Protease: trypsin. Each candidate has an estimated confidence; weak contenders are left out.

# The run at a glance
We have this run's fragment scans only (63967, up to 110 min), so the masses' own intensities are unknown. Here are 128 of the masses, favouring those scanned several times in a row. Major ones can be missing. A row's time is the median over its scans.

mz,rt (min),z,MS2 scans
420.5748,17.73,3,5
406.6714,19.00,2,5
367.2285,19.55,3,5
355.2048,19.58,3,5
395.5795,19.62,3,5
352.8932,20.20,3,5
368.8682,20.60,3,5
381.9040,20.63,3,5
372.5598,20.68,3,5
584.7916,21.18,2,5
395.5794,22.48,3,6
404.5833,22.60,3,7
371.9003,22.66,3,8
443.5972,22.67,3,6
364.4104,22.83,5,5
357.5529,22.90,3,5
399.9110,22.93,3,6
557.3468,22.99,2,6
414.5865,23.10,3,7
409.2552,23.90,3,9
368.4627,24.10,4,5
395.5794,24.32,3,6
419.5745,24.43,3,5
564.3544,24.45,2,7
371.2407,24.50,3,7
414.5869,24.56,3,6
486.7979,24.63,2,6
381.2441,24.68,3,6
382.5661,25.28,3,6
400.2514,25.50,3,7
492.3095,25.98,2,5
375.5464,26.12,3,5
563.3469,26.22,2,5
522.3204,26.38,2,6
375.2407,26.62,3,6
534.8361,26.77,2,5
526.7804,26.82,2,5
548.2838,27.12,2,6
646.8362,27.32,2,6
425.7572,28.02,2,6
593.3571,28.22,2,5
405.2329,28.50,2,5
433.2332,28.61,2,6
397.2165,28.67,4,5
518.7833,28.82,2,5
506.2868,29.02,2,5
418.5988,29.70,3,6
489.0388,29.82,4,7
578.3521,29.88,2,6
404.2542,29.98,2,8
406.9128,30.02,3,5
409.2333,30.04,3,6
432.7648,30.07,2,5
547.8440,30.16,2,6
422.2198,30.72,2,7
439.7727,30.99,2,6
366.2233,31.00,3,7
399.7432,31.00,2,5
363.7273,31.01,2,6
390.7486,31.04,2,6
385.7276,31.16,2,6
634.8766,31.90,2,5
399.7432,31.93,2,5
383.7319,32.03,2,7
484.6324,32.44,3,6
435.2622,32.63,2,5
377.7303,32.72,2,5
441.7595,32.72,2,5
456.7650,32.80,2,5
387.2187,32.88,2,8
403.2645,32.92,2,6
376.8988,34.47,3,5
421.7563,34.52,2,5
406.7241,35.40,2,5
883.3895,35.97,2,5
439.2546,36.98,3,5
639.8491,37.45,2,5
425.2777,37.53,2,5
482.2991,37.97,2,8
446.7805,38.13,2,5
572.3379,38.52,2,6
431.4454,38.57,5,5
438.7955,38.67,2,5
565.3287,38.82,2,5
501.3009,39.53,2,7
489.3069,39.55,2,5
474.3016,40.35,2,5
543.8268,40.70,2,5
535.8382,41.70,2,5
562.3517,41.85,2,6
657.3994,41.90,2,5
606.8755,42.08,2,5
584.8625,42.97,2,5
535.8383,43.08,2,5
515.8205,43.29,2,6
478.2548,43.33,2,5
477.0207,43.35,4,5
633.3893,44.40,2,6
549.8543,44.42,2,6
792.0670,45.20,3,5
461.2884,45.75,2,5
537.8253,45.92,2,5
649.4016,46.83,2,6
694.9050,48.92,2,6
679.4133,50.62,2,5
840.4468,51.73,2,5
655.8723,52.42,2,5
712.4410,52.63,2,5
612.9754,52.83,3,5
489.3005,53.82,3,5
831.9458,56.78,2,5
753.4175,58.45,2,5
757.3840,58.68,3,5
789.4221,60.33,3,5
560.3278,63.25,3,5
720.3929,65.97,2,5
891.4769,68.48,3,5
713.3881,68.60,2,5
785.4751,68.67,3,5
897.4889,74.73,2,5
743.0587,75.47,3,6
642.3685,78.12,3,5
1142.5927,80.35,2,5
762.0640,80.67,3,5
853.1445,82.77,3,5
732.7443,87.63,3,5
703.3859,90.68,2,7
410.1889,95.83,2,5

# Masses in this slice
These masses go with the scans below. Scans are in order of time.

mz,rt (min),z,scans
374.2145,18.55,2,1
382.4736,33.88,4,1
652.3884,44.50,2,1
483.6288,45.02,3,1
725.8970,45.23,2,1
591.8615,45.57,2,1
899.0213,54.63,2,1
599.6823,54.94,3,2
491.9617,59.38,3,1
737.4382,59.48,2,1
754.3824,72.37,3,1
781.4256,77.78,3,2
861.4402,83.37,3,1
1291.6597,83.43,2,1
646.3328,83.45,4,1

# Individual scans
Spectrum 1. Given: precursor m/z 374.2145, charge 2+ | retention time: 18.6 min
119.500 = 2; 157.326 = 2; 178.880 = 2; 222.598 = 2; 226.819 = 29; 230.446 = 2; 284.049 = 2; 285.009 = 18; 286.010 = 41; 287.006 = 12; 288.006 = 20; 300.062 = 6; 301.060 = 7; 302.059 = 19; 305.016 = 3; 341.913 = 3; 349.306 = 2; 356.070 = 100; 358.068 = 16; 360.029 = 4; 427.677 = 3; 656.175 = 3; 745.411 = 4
Fragment assignments: no ion series assigned
Top candidate: unknown

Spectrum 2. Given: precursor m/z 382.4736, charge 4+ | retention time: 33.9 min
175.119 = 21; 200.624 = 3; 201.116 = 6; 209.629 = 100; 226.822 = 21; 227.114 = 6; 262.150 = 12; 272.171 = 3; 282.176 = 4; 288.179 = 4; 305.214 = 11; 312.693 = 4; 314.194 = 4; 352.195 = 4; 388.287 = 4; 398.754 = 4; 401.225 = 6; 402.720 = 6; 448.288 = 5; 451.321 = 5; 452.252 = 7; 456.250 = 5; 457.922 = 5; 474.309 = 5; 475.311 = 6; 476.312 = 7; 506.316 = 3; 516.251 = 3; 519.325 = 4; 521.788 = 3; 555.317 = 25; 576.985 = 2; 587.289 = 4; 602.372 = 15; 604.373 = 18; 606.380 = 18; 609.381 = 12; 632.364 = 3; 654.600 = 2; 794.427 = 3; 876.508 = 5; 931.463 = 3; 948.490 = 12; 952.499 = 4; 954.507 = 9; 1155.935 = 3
Fragment assignments: 175.12 y(1); 200.62 y(3)-H2O(2+); 201.12 y(3)-NH3(2+); 209.63 y(3)(2+); 305.21 cleaved tag; 312.69 b(2)(2+); 314.19 y(2)-NH3; 352.20 y(6)(2+); 401.23 y(3)-NH3; 402.72 y(7)(2+); 452.25 y(8)(2+); 516.25 y(4)-NH3; 521.79 y(9)-NH3(2+); 555.32 b(7)(2+); 587.29 y(5)-NH3
Top candidate: [TMTpro]-YRVTVADSRR, probability 90%

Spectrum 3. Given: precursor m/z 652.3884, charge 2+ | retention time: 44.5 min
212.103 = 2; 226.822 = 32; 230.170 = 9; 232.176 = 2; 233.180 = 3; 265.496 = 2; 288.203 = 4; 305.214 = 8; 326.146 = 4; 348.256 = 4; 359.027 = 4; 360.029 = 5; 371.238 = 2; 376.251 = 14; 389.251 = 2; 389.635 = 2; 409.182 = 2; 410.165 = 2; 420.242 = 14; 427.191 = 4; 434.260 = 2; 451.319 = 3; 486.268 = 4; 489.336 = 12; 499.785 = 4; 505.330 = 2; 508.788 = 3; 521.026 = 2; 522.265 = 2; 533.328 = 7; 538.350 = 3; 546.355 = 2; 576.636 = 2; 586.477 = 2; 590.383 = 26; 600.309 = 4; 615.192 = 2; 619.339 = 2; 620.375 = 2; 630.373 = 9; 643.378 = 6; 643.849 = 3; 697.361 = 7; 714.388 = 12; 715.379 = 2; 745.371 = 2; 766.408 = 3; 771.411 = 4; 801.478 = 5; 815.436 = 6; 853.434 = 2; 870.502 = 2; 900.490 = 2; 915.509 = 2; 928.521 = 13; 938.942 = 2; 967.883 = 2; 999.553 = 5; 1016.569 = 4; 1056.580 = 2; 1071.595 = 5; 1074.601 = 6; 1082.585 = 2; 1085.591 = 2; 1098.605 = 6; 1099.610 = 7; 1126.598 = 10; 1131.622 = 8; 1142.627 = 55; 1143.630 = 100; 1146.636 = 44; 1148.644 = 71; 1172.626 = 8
Fragment assignments: 288.20 y(2); 305.21 cleaved tag; 326.15 int(PNN); 348.26 a(1); 371.24 y(3)-H2O; 376.25 b(1); 389.25 y(3); 427.19 int(TPNN); 486.27 y(4)-NH3; 489.34 b(2); 590.38 b(3); 600.31 y(5)-NH3; 643.38 parent-H2O(2+); 697.36 y(6)-NH3; 714.39 y(6); 801.48 b(5); 815.44 y(7); 928.52 y(8); 1016.57 b(7)
Top candidate: [TMTpro]-AITPNNTIR, probability 99%

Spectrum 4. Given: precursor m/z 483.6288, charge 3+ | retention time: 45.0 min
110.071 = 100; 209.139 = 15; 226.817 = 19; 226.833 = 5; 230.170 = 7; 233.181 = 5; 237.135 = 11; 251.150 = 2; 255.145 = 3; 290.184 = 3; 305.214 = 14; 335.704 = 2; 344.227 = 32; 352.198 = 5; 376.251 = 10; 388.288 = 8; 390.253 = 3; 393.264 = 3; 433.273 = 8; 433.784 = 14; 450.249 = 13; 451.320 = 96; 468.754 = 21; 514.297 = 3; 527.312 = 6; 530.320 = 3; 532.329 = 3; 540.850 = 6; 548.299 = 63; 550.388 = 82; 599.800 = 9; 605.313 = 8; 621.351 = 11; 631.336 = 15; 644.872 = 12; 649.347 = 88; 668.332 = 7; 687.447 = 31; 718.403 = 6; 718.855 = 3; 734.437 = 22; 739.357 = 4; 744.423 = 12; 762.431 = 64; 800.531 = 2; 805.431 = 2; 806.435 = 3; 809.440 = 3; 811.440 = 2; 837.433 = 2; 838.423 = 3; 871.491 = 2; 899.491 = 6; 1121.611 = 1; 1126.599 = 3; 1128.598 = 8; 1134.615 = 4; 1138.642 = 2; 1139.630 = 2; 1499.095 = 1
Fragment assignments: 110.07 Imm-H; 209.14 int(HV-CO); 237.14 int(HV); 251.15 int(IH); 305.21 cleaved tag; 344.23 y(3)(2+); 352.20 int(TIH); 376.25 b(1); 433.27 b(2); 450.25 b(6)(2+); 451.32 y(1); 548.30 b(3); 550.39 y(2); 621.35 a(4); 631.34 b(4)-H2O; 649.35 b(4); 687.45 y(3); 734.44 a(5); 744.42 b(5)-H2O; 762.43 b(5); 800.53 y(4); 871.49 a(6); 899.49 b(6)
Top candidate: [TMTpro]-AGDTIHVK[TMTpro], probability 99%

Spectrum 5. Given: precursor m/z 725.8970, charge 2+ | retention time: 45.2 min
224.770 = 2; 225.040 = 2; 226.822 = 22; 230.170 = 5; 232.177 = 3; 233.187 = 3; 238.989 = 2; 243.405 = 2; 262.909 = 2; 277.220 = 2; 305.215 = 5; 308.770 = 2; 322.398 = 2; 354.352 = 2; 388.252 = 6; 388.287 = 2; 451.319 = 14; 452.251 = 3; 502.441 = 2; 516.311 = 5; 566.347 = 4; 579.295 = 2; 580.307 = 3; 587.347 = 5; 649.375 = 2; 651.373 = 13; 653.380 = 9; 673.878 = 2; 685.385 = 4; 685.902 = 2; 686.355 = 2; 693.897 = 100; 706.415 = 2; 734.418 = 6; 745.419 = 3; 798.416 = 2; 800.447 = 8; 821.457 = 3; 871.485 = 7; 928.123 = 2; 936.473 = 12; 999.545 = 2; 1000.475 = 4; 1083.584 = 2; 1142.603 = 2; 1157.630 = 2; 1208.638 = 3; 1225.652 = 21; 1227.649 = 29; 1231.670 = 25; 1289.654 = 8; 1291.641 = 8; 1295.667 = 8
Fragment assignments: 305.22 cleaved tag; 451.32 y(1); 452.25 b(1); 516.31 b(2)-CH4SO; 566.35 y(2); 580.31 b(2); 587.35 b(3)-CH4SO; 653.38 y(3); 693.90 parent-CH4SO(2+); 734.42 b(4)-CH4SO; 798.42 b(4); 800.45 y(4); 871.49 y(5); 936.47 b(6)-CH4SO; 999.55 y(6); 1000.48 b(6)
Top candidate: [TMTpro]-M[Oxidation]QAFSDK[TMTpro], probability 90%

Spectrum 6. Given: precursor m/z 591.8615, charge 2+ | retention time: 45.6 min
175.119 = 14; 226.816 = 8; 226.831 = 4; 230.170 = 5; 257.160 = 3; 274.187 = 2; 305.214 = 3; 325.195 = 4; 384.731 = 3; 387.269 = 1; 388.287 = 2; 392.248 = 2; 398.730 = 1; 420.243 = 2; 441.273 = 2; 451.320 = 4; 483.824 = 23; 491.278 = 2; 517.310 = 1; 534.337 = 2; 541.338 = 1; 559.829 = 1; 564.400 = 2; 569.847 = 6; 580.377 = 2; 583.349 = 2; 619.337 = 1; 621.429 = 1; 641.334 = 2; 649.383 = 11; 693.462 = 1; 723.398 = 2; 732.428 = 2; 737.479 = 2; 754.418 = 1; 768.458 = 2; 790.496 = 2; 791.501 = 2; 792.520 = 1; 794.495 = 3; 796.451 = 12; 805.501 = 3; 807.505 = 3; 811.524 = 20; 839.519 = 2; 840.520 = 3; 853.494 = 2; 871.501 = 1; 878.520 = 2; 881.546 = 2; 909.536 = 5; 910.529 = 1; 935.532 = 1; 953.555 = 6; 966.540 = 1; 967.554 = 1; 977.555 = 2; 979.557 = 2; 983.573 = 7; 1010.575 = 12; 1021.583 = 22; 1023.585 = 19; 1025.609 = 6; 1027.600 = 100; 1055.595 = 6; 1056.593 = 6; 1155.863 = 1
Fragment assignments: 175.12 y(1); 257.16 y(2)-NH3; 274.19 y(2); 305.21 cleaved tag; 387.27 y(3); 398.73 b(4)(2+); 483.82 y(5)(2+); 517.31 y(4)-NH3; 534.34 y(4); 541.34 y(6)(2+); 583.35 parent-NH3(2+); 649.38 b(3); 693.46 int(K[TMTpro]FI); 768.46 a(4); 796.45 b(4); 881.55 a(5); 909.54 b(5)
Top candidate: TDK[TMTpro]FIVR, probability 99%

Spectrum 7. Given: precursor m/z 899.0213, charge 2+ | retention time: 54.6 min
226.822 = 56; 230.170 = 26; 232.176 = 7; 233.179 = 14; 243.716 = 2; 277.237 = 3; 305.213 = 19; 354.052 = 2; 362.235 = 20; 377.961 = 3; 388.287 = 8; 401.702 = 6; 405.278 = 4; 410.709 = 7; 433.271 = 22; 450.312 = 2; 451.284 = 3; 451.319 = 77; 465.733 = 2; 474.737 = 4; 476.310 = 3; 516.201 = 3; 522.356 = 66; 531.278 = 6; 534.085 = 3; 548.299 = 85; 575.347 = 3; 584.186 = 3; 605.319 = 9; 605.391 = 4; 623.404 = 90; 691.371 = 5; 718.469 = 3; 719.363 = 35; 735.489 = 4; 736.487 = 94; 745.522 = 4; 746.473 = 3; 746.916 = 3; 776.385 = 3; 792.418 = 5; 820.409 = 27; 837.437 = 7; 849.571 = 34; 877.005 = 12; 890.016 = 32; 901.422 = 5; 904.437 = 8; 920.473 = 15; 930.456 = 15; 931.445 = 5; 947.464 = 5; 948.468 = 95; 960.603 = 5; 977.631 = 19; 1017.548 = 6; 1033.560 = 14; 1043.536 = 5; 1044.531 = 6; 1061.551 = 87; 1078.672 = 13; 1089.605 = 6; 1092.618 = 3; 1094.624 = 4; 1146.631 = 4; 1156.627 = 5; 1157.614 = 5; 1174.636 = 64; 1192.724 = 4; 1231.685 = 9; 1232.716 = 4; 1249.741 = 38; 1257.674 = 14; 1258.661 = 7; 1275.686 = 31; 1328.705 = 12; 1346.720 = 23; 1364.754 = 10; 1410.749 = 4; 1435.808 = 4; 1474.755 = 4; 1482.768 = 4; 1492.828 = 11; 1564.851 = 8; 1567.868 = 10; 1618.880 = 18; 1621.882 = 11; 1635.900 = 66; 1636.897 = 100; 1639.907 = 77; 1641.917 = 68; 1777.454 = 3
Fragment assignments: 305.21 cleaved tag; 362.24 b(1); 405.28 a(2); 433.27 b(2); 451.32 y(1); 522.36 y(2); 548.30 b(3); 605.32 b(4); 605.39 y(3)-H2O; 623.40 y(3); 691.37 a(5); 718.47 y(4)-H2O; 719.36 b(5); 736.49 y(4); 792.42 a(6); 820.41 b(6); 849.57 y(5); 890.02 parent-H2O(2+); 920.47 a(7); 930.46 b(7)-H2O; 931.45 b(7)-NH3; 948.47 b(7); 960.60 y(6)-NH3; 977.63 y(6); 1033.56 a(8); 1043.54 b(8)-H2O; 1044.53 b(8)-NH3; 1061.55 b(8); 1078.67 y(7); 1156.63 b(9)-H2O; 1157.61 b(9)-NH3; 1174.64 b(9); 1192.72 y(8); 1232.72 y(9)-NH3; 1249.74 y(9); 1257.67 b(10)-H2O; 1258.66 b(10)-NH3; 1275.69 b(10); 1328.71 b(11)-H2O; 1346.72 b(11); 1435.81 y(11)
Top candidate: [TMTpro]-GADGNTQILTAK[TMTpro], probability 99%

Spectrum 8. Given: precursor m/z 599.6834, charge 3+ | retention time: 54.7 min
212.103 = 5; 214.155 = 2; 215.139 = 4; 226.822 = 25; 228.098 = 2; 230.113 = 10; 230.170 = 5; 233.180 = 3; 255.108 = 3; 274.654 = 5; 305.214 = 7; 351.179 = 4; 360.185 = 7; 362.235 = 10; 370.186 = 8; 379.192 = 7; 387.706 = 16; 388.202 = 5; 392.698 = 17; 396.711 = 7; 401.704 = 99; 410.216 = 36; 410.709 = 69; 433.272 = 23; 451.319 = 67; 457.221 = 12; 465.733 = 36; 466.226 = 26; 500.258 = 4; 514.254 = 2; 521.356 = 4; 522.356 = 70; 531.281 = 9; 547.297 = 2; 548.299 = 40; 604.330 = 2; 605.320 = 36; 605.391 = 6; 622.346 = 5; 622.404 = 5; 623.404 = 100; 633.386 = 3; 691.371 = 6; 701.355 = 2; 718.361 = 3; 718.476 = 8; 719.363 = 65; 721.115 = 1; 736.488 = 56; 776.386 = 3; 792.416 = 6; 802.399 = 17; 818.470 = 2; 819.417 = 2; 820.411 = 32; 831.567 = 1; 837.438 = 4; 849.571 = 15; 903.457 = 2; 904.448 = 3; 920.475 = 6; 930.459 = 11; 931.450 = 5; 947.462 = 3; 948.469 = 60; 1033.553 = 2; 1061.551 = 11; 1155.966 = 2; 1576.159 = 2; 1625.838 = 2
Same neutral mass as scan 7, in a different charge state and at about the same time. Shared peaks include scan 7's b(6), b(7), b(8), y(1), y(2), y(3), y(4) and y(5).
Fragment assignments: 212.10 int(TQ-H2O); 215.14 int(LT); 230.11 int(TQ); 305.21 cleaved tag; 362.24 b(1); 433.27 b(2); 451.32 y(1); 522.36 y(2); 548.30 b(3); 605.32 b(4); 605.39 y(3)-H2O; 623.40 y(3); 691.37 a(5); 701.36 b(5)-H2O; 718.48 y(4)-H2O; 719.36 b(5); 736.49 y(4); 792.42 a(6); 802.40 b(6)-H2O; 820.41 b(6); 831.57 y(5)-H2O; 849.57 y(5); 920.48 a(7); 930.46 b(7)-H2O; 931.45 b(7)-NH3; 948.47 b(7); 1033.55 a(8); 1061.55 b(8)
Top candidate: [TMTpro]-GADGNTQILTAK[TMTpro], probability 99%

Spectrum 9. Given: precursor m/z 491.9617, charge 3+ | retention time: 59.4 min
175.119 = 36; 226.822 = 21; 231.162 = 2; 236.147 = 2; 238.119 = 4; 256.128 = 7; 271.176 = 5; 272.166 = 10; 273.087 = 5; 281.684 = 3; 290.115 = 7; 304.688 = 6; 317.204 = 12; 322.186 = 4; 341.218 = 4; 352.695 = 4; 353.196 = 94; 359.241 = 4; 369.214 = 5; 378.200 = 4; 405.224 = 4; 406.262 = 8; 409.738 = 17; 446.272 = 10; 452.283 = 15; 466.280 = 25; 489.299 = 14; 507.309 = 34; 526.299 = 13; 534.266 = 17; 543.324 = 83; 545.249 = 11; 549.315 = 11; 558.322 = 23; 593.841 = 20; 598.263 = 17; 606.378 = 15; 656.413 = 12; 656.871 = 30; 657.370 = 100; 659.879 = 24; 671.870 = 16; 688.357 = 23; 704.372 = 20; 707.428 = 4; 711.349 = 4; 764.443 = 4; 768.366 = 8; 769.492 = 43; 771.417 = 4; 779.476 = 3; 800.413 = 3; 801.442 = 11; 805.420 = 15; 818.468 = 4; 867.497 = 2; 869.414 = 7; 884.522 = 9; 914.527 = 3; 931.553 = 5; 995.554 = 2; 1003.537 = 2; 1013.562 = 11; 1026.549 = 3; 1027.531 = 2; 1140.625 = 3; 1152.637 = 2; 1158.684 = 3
Fragment assignments: 175.12 y(1); 231.16 b(1)(2+); 238.12 int(PSA-H2O); 256.13 int(PSA); 271.18 y(2)-NH3; 272.17 y(5)(2+); 353.20 b(3)(2+); 359.24 y(3); 369.21 int(IPSA); 409.74 b(4)(2+); 446.27 y(4); 466.28 b(5)(2+); 526.30 y(5)-NH3; 543.32 y(5); 549.32 b(7)-H2O(2+); 558.32 b(7)(2+); 593.84 b(8)(2+); 656.41 y(6); 688.36 b(3)-NH3; 769.49 y(7); 801.44 b(4)-NH3; 818.47 b(4); 867.50 y(8)-NH3; 884.52 y(8); 914.53 b(5)-NH3; 931.55 b(5); 995.55 y(9)-H2O; 1013.56 y(9)
Top candidate: [TMTpro]-REDLIPSALR, probability 99%

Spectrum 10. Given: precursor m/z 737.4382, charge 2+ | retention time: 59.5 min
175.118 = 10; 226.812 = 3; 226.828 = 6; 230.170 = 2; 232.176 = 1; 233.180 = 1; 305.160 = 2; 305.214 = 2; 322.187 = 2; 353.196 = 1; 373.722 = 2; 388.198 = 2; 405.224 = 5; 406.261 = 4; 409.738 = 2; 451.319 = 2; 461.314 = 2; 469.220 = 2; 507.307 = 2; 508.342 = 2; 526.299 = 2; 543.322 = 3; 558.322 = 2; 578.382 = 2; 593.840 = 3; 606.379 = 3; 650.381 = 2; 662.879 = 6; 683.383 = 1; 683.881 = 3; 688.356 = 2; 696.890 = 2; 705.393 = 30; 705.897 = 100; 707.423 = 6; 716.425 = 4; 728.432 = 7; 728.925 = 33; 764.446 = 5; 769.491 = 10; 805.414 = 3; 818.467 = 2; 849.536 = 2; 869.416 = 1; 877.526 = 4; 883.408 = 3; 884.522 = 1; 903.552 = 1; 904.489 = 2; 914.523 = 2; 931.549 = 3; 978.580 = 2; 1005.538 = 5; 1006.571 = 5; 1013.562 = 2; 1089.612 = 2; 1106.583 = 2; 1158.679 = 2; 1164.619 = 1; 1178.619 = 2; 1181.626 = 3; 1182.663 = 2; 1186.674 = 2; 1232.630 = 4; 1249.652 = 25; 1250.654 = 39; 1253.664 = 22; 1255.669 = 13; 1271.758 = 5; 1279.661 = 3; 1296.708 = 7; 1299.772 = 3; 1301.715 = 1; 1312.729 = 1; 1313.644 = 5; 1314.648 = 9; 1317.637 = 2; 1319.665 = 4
The same neutral mass as scan 9, in a different charge state and at about the same time. Shared peaks include that scan's b(5), b(7)(2+), b(8)(2+), y(1), y(5), y(7), y(8) and y(9).
Fragment assignments: 175.12 y(1); 305.21 cleaved tag; 461.31 b(1); 526.30 y(5)-NH3; 543.32 y(5); 558.32 b(7)(2+); 593.84 b(8)(2+); 650.38 b(9)(2+); 688.36 b(3)-NH3; 728.43 parent-H2O(2+); 728.93 parent-NH3(2+); 769.49 y(7); 818.47 b(4); 884.52 y(8); 903.55 a(5); 914.52 b(5)-NH3; 931.55 b(5); 1013.56 y(9); 1158.68 a(8); 1186.67 b(8)
Top candidate: [TMTpro]-REDLIPSALR, probability 99%

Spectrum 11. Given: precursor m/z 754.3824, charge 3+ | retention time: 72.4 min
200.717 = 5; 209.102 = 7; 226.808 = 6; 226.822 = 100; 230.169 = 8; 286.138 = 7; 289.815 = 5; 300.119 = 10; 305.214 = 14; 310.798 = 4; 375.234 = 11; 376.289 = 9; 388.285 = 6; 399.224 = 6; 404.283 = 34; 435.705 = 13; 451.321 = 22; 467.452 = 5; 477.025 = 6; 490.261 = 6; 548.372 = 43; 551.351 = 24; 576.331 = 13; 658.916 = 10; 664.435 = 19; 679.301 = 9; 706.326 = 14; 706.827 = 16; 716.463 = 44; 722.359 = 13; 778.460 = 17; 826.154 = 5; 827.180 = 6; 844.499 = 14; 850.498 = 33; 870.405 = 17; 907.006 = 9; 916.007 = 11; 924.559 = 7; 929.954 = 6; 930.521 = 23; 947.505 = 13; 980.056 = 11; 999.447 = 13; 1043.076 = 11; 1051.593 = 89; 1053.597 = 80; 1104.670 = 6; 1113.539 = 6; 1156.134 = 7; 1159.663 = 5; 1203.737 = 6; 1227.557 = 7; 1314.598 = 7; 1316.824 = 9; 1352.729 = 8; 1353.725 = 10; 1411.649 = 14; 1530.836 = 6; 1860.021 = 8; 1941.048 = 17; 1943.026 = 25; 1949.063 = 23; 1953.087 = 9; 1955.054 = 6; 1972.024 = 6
Fragment assignments: 300.12 int(DPS); 305.21 cleaved tag; 375.23 y(3); 376.29 a(1); 404.28 b(1); 435.71 y(7)(2+); 490.26 y(4); 551.35 b(2); 664.44 b(3); 679.30 int(PSDLEH); 706.33 y(12)(2+); 706.83 y(12)(2+) 13C; 850.50 b(5); 870.41 y(7); 999.45 y(8); 1227.56 y(10); 1314.60 y(11); 1411.65 y(12)
Top candidate: [TMTpro]-VFLADPSDLEHQDDLSR, probability 99%

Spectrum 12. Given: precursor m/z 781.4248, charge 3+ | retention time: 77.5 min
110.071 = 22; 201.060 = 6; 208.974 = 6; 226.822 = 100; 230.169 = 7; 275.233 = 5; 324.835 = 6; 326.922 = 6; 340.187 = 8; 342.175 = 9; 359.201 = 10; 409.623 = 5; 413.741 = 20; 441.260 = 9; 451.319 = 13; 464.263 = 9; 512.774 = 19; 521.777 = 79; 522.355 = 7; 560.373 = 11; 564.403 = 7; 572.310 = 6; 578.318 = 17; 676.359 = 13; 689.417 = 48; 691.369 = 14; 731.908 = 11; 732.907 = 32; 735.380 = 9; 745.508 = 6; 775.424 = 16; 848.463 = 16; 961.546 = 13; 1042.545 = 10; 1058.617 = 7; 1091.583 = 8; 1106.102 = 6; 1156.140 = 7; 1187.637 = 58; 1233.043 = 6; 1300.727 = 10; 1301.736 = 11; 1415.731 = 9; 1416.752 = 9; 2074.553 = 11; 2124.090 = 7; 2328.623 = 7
Fragment assignments: 110.07 Imm-H; 340.19 int(LPQ[Deamidated]); 342.18 y(3)-NH3; 359.20 y(3); 413.74 b(5)(2+); 464.26 b(6)(2+); 512.77 b(7)-H2O(2+); 521.78 b(7)(2+); 560.37 b(3); 572.31 y(5); 578.32 b(8)(2+); 689.42 b(4); 691.37 b(10)(2+); 735.38 y(6); 775.42 parent-H2O(3+); 848.46 y(7); 961.55 y(8); 1042.55 b(7); 1187.64 y(10); 1300.73 y(11); 1301.74 y(11) 13C; 1415.73 y(12)
Top candidate: [TMTpro]-AIAEHTDLPQ[Deamidated]ILYNVPSR, probability 98%

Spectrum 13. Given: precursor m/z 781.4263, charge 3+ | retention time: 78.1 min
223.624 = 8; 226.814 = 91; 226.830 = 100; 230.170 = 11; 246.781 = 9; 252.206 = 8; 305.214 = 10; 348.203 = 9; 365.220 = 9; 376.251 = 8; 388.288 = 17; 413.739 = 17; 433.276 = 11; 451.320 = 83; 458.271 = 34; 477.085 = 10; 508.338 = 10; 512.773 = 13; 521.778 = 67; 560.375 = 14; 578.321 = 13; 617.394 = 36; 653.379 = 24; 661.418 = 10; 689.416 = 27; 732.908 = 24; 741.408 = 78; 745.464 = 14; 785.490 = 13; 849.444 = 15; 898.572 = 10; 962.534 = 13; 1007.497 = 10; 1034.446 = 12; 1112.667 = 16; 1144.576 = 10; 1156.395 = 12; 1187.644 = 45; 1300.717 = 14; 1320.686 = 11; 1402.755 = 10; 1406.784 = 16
The same precursor as scan 12. A modification may sit on another residue here, which would move the fragments between the two sites. Shared peaks include that scan's b(3), b(4), b(5)(2+), b(7)(2+), b(8)(2+), y(10) and y(11).
Fragment assignments: 305.21 cleaved tag; 376.25 b(1); 413.74 b(5)(2+); 458.27 y(4); 512.77 b(7)-H2O(2+); 521.78 b(7)(2+); 560.38 b(3); 578.32 b(8)(2+); 661.42 a(4); 689.42 b(4); 849.44 y(7); 962.53 y(8); 1187.64 y(10); 1300.72 y(11)
Top candidate: [TMTpro]-AIAEHTDLPQILYN[Deamidated]VPSR, probability 98%

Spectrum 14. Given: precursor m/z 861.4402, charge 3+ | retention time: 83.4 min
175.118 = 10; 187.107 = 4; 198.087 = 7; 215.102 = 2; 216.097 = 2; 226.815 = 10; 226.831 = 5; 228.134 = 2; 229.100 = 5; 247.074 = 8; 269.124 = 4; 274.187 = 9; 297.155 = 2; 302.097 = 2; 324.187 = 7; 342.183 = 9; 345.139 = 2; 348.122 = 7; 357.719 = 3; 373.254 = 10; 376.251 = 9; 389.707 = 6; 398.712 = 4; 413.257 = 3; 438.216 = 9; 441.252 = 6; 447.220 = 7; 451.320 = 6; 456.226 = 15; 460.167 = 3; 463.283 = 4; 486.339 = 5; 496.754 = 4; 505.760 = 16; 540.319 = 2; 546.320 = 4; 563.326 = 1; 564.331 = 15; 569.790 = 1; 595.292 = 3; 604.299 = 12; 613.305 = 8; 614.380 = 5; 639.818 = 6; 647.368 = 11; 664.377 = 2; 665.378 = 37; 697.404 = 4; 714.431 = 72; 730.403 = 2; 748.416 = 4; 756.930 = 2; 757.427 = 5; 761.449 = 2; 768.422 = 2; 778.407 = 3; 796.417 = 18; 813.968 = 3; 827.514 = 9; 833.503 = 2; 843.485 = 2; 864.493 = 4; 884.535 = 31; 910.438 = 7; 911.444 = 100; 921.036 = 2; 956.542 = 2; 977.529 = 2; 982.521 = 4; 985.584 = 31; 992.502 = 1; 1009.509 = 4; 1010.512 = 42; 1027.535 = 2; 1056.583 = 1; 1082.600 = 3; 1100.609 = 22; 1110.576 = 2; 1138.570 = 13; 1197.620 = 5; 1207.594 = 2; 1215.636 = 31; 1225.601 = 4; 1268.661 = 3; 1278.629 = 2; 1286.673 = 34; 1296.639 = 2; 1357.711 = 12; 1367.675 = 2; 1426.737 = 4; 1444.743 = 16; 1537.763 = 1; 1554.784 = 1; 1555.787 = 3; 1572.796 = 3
Fragment assignments: 175.12 y(1); 187.11 int(DV-CO); 198.09 int(QS-H2O); 215.10 int(DV); 216.10 int(QS); 228.13 int(VQ); 229.10 int(PM); 247.07 int(MD); 274.19 y(2); 302.10 int(ADD); 342.18 int(LPM); 345.14 int(SAAD); 348.12 int(TMD); 357.72 y(6)(2+); 373.25 y(3); 376.25 b(1); 441.25 int(PMLV); 463.28 b(2); 486.34 y(4); 540.32 int(PMLVV); 546.32 b(3)-H2O; 564.33 b(3); 647.37 b(4)-H2O; 665.38 b(4); 697.40 y(6)-NH3; 714.43 y(6); 768.42 a(5); 778.41 b(5)-H2O; 796.42 b(5); 827.51 y(7); 884.54 y(8); 911.44 b(6); 982.52 a(7); 985.58 y(9); 992.50 b(7)-H2O; 1010.51 b(7); 1082.60 y(10)-H2O; 1100.61 y(10); 1110.58 a(8); 1138.57 b(8); 1197.62 y(11)-H2O; 1207.59 b(9)-H2O; 1215.64 y(11); 1225.60 b(9); 1268.66 y(12)-H2O; 1278.63 b(10)-H2O; 1286.67 y(12); 1296.64 b(10); 1357.71 y(13); 1367.68 b(11); 1426.74 y(14)-H2O; 1444.74 y(14); 1554.78 y(15)-H2O; 1555.79 y(15)-NH3; 1572.80 y(15)
Top candidate: [TMTpro]-ASTTMDVQSAADDTGLPMLVVR, probability 99%

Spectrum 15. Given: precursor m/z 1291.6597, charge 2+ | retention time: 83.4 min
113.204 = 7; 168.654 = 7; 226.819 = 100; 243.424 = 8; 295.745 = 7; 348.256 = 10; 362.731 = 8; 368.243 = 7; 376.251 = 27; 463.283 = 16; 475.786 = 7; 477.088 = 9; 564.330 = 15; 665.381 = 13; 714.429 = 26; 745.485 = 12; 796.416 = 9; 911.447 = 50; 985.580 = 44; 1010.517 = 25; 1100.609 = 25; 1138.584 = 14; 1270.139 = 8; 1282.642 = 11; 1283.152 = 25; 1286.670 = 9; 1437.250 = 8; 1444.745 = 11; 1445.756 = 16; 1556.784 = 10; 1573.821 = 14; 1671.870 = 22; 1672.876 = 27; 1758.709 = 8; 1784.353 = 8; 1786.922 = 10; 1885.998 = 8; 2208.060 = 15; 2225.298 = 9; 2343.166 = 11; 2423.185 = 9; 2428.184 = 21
Same neutral mass as scan 14, at another charge and at about the same time. Shared peaks include that scan's b(6), b(7), b(8), y(6), y(9), y(10), y(12) and y(14).
Fragment assignments: 348.26 a(1); 376.25 b(1); 463.28 b(2); 564.33 b(3); 665.38 b(4); 714.43 y(6); 796.42 b(5); 911.45 b(6); 985.58 y(9); 1010.52 b(7); 1100.61 y(10); 1138.58 b(8); 1282.64 parent-H2O(2+); 1283.15 parent-NH3(2+); 1286.67 y(12); 1444.75 y(14); 1445.76 y(14) 13C; 1671.87 y(16); 1672.88 y(16) 13C; 1786.92 y(17)
Top candidate: [TMTpro]-ASTTMDVQSAADDTGLPMLVVR, probability 99%

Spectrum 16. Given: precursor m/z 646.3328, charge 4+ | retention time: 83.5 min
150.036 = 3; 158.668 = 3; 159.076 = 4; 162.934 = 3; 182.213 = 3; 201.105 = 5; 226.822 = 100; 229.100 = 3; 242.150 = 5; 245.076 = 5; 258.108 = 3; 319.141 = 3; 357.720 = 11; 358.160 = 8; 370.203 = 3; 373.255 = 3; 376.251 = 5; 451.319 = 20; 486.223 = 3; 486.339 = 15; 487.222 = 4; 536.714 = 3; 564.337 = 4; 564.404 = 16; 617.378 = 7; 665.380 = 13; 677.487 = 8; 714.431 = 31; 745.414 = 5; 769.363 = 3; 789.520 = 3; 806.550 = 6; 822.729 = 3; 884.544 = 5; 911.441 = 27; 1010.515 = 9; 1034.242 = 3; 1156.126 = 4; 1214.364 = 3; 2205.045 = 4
Same neutral mass as scan 15, at another charge and at about the same time. Recurring here: that scan's b(1), b(3), b(4), b(6), b(7) and y(6).
Fragment assignments: 258.11 int(AAD); 357.72 y(6)(2+); 373.26 y(3); 376.25 b(1); 486.34 y(4); 564.34 b(3); 617.38 y(5); 665.38 b(4); 714.43 y(6); 884.54 y(8); 911.44 b(6); 1010.52 b(7)
Top candidate: [TMTpro]-ASTTMDVQSAADDTGLPMLVVR, probability 90%

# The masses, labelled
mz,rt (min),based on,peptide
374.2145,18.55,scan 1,unassigned
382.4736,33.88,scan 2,[TMTpro]-YRVTVADSRR
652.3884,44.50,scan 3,[TMTpro]-AITPNNTIR
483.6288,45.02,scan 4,[TMTpro]-AGDTIHVK[TMTpro]
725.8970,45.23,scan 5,[TMTpro]-M[Oxidation]QAFSDK[TMTpro]
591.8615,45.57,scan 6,TDK[TMTpro]FIVR
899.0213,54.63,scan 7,[TMTpro]-GADGNTQILTAK[TMTpro]
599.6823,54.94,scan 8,[TMTpro]-GADGNTQILTAK[TMTpro]
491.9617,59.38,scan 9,[TMTpro]-REDLIPSALR
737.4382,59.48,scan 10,[TMTpro]-REDLIPSALR
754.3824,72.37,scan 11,[TMTpro]-VFLADPSDLEHQDDLSR
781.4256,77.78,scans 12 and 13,[TMTpro]-AIAEHTDLPQILYN[Deamidated]VPSR
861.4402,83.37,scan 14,[TMTpro]-ASTTMDVQSAADDTGLPMLVVR
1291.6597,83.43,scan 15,[TMTpro]-ASTTMDVQSAADDTGLPMLVVR
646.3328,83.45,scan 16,[TMTpro]-ASTTMDVQSAADDTGLPMLVVR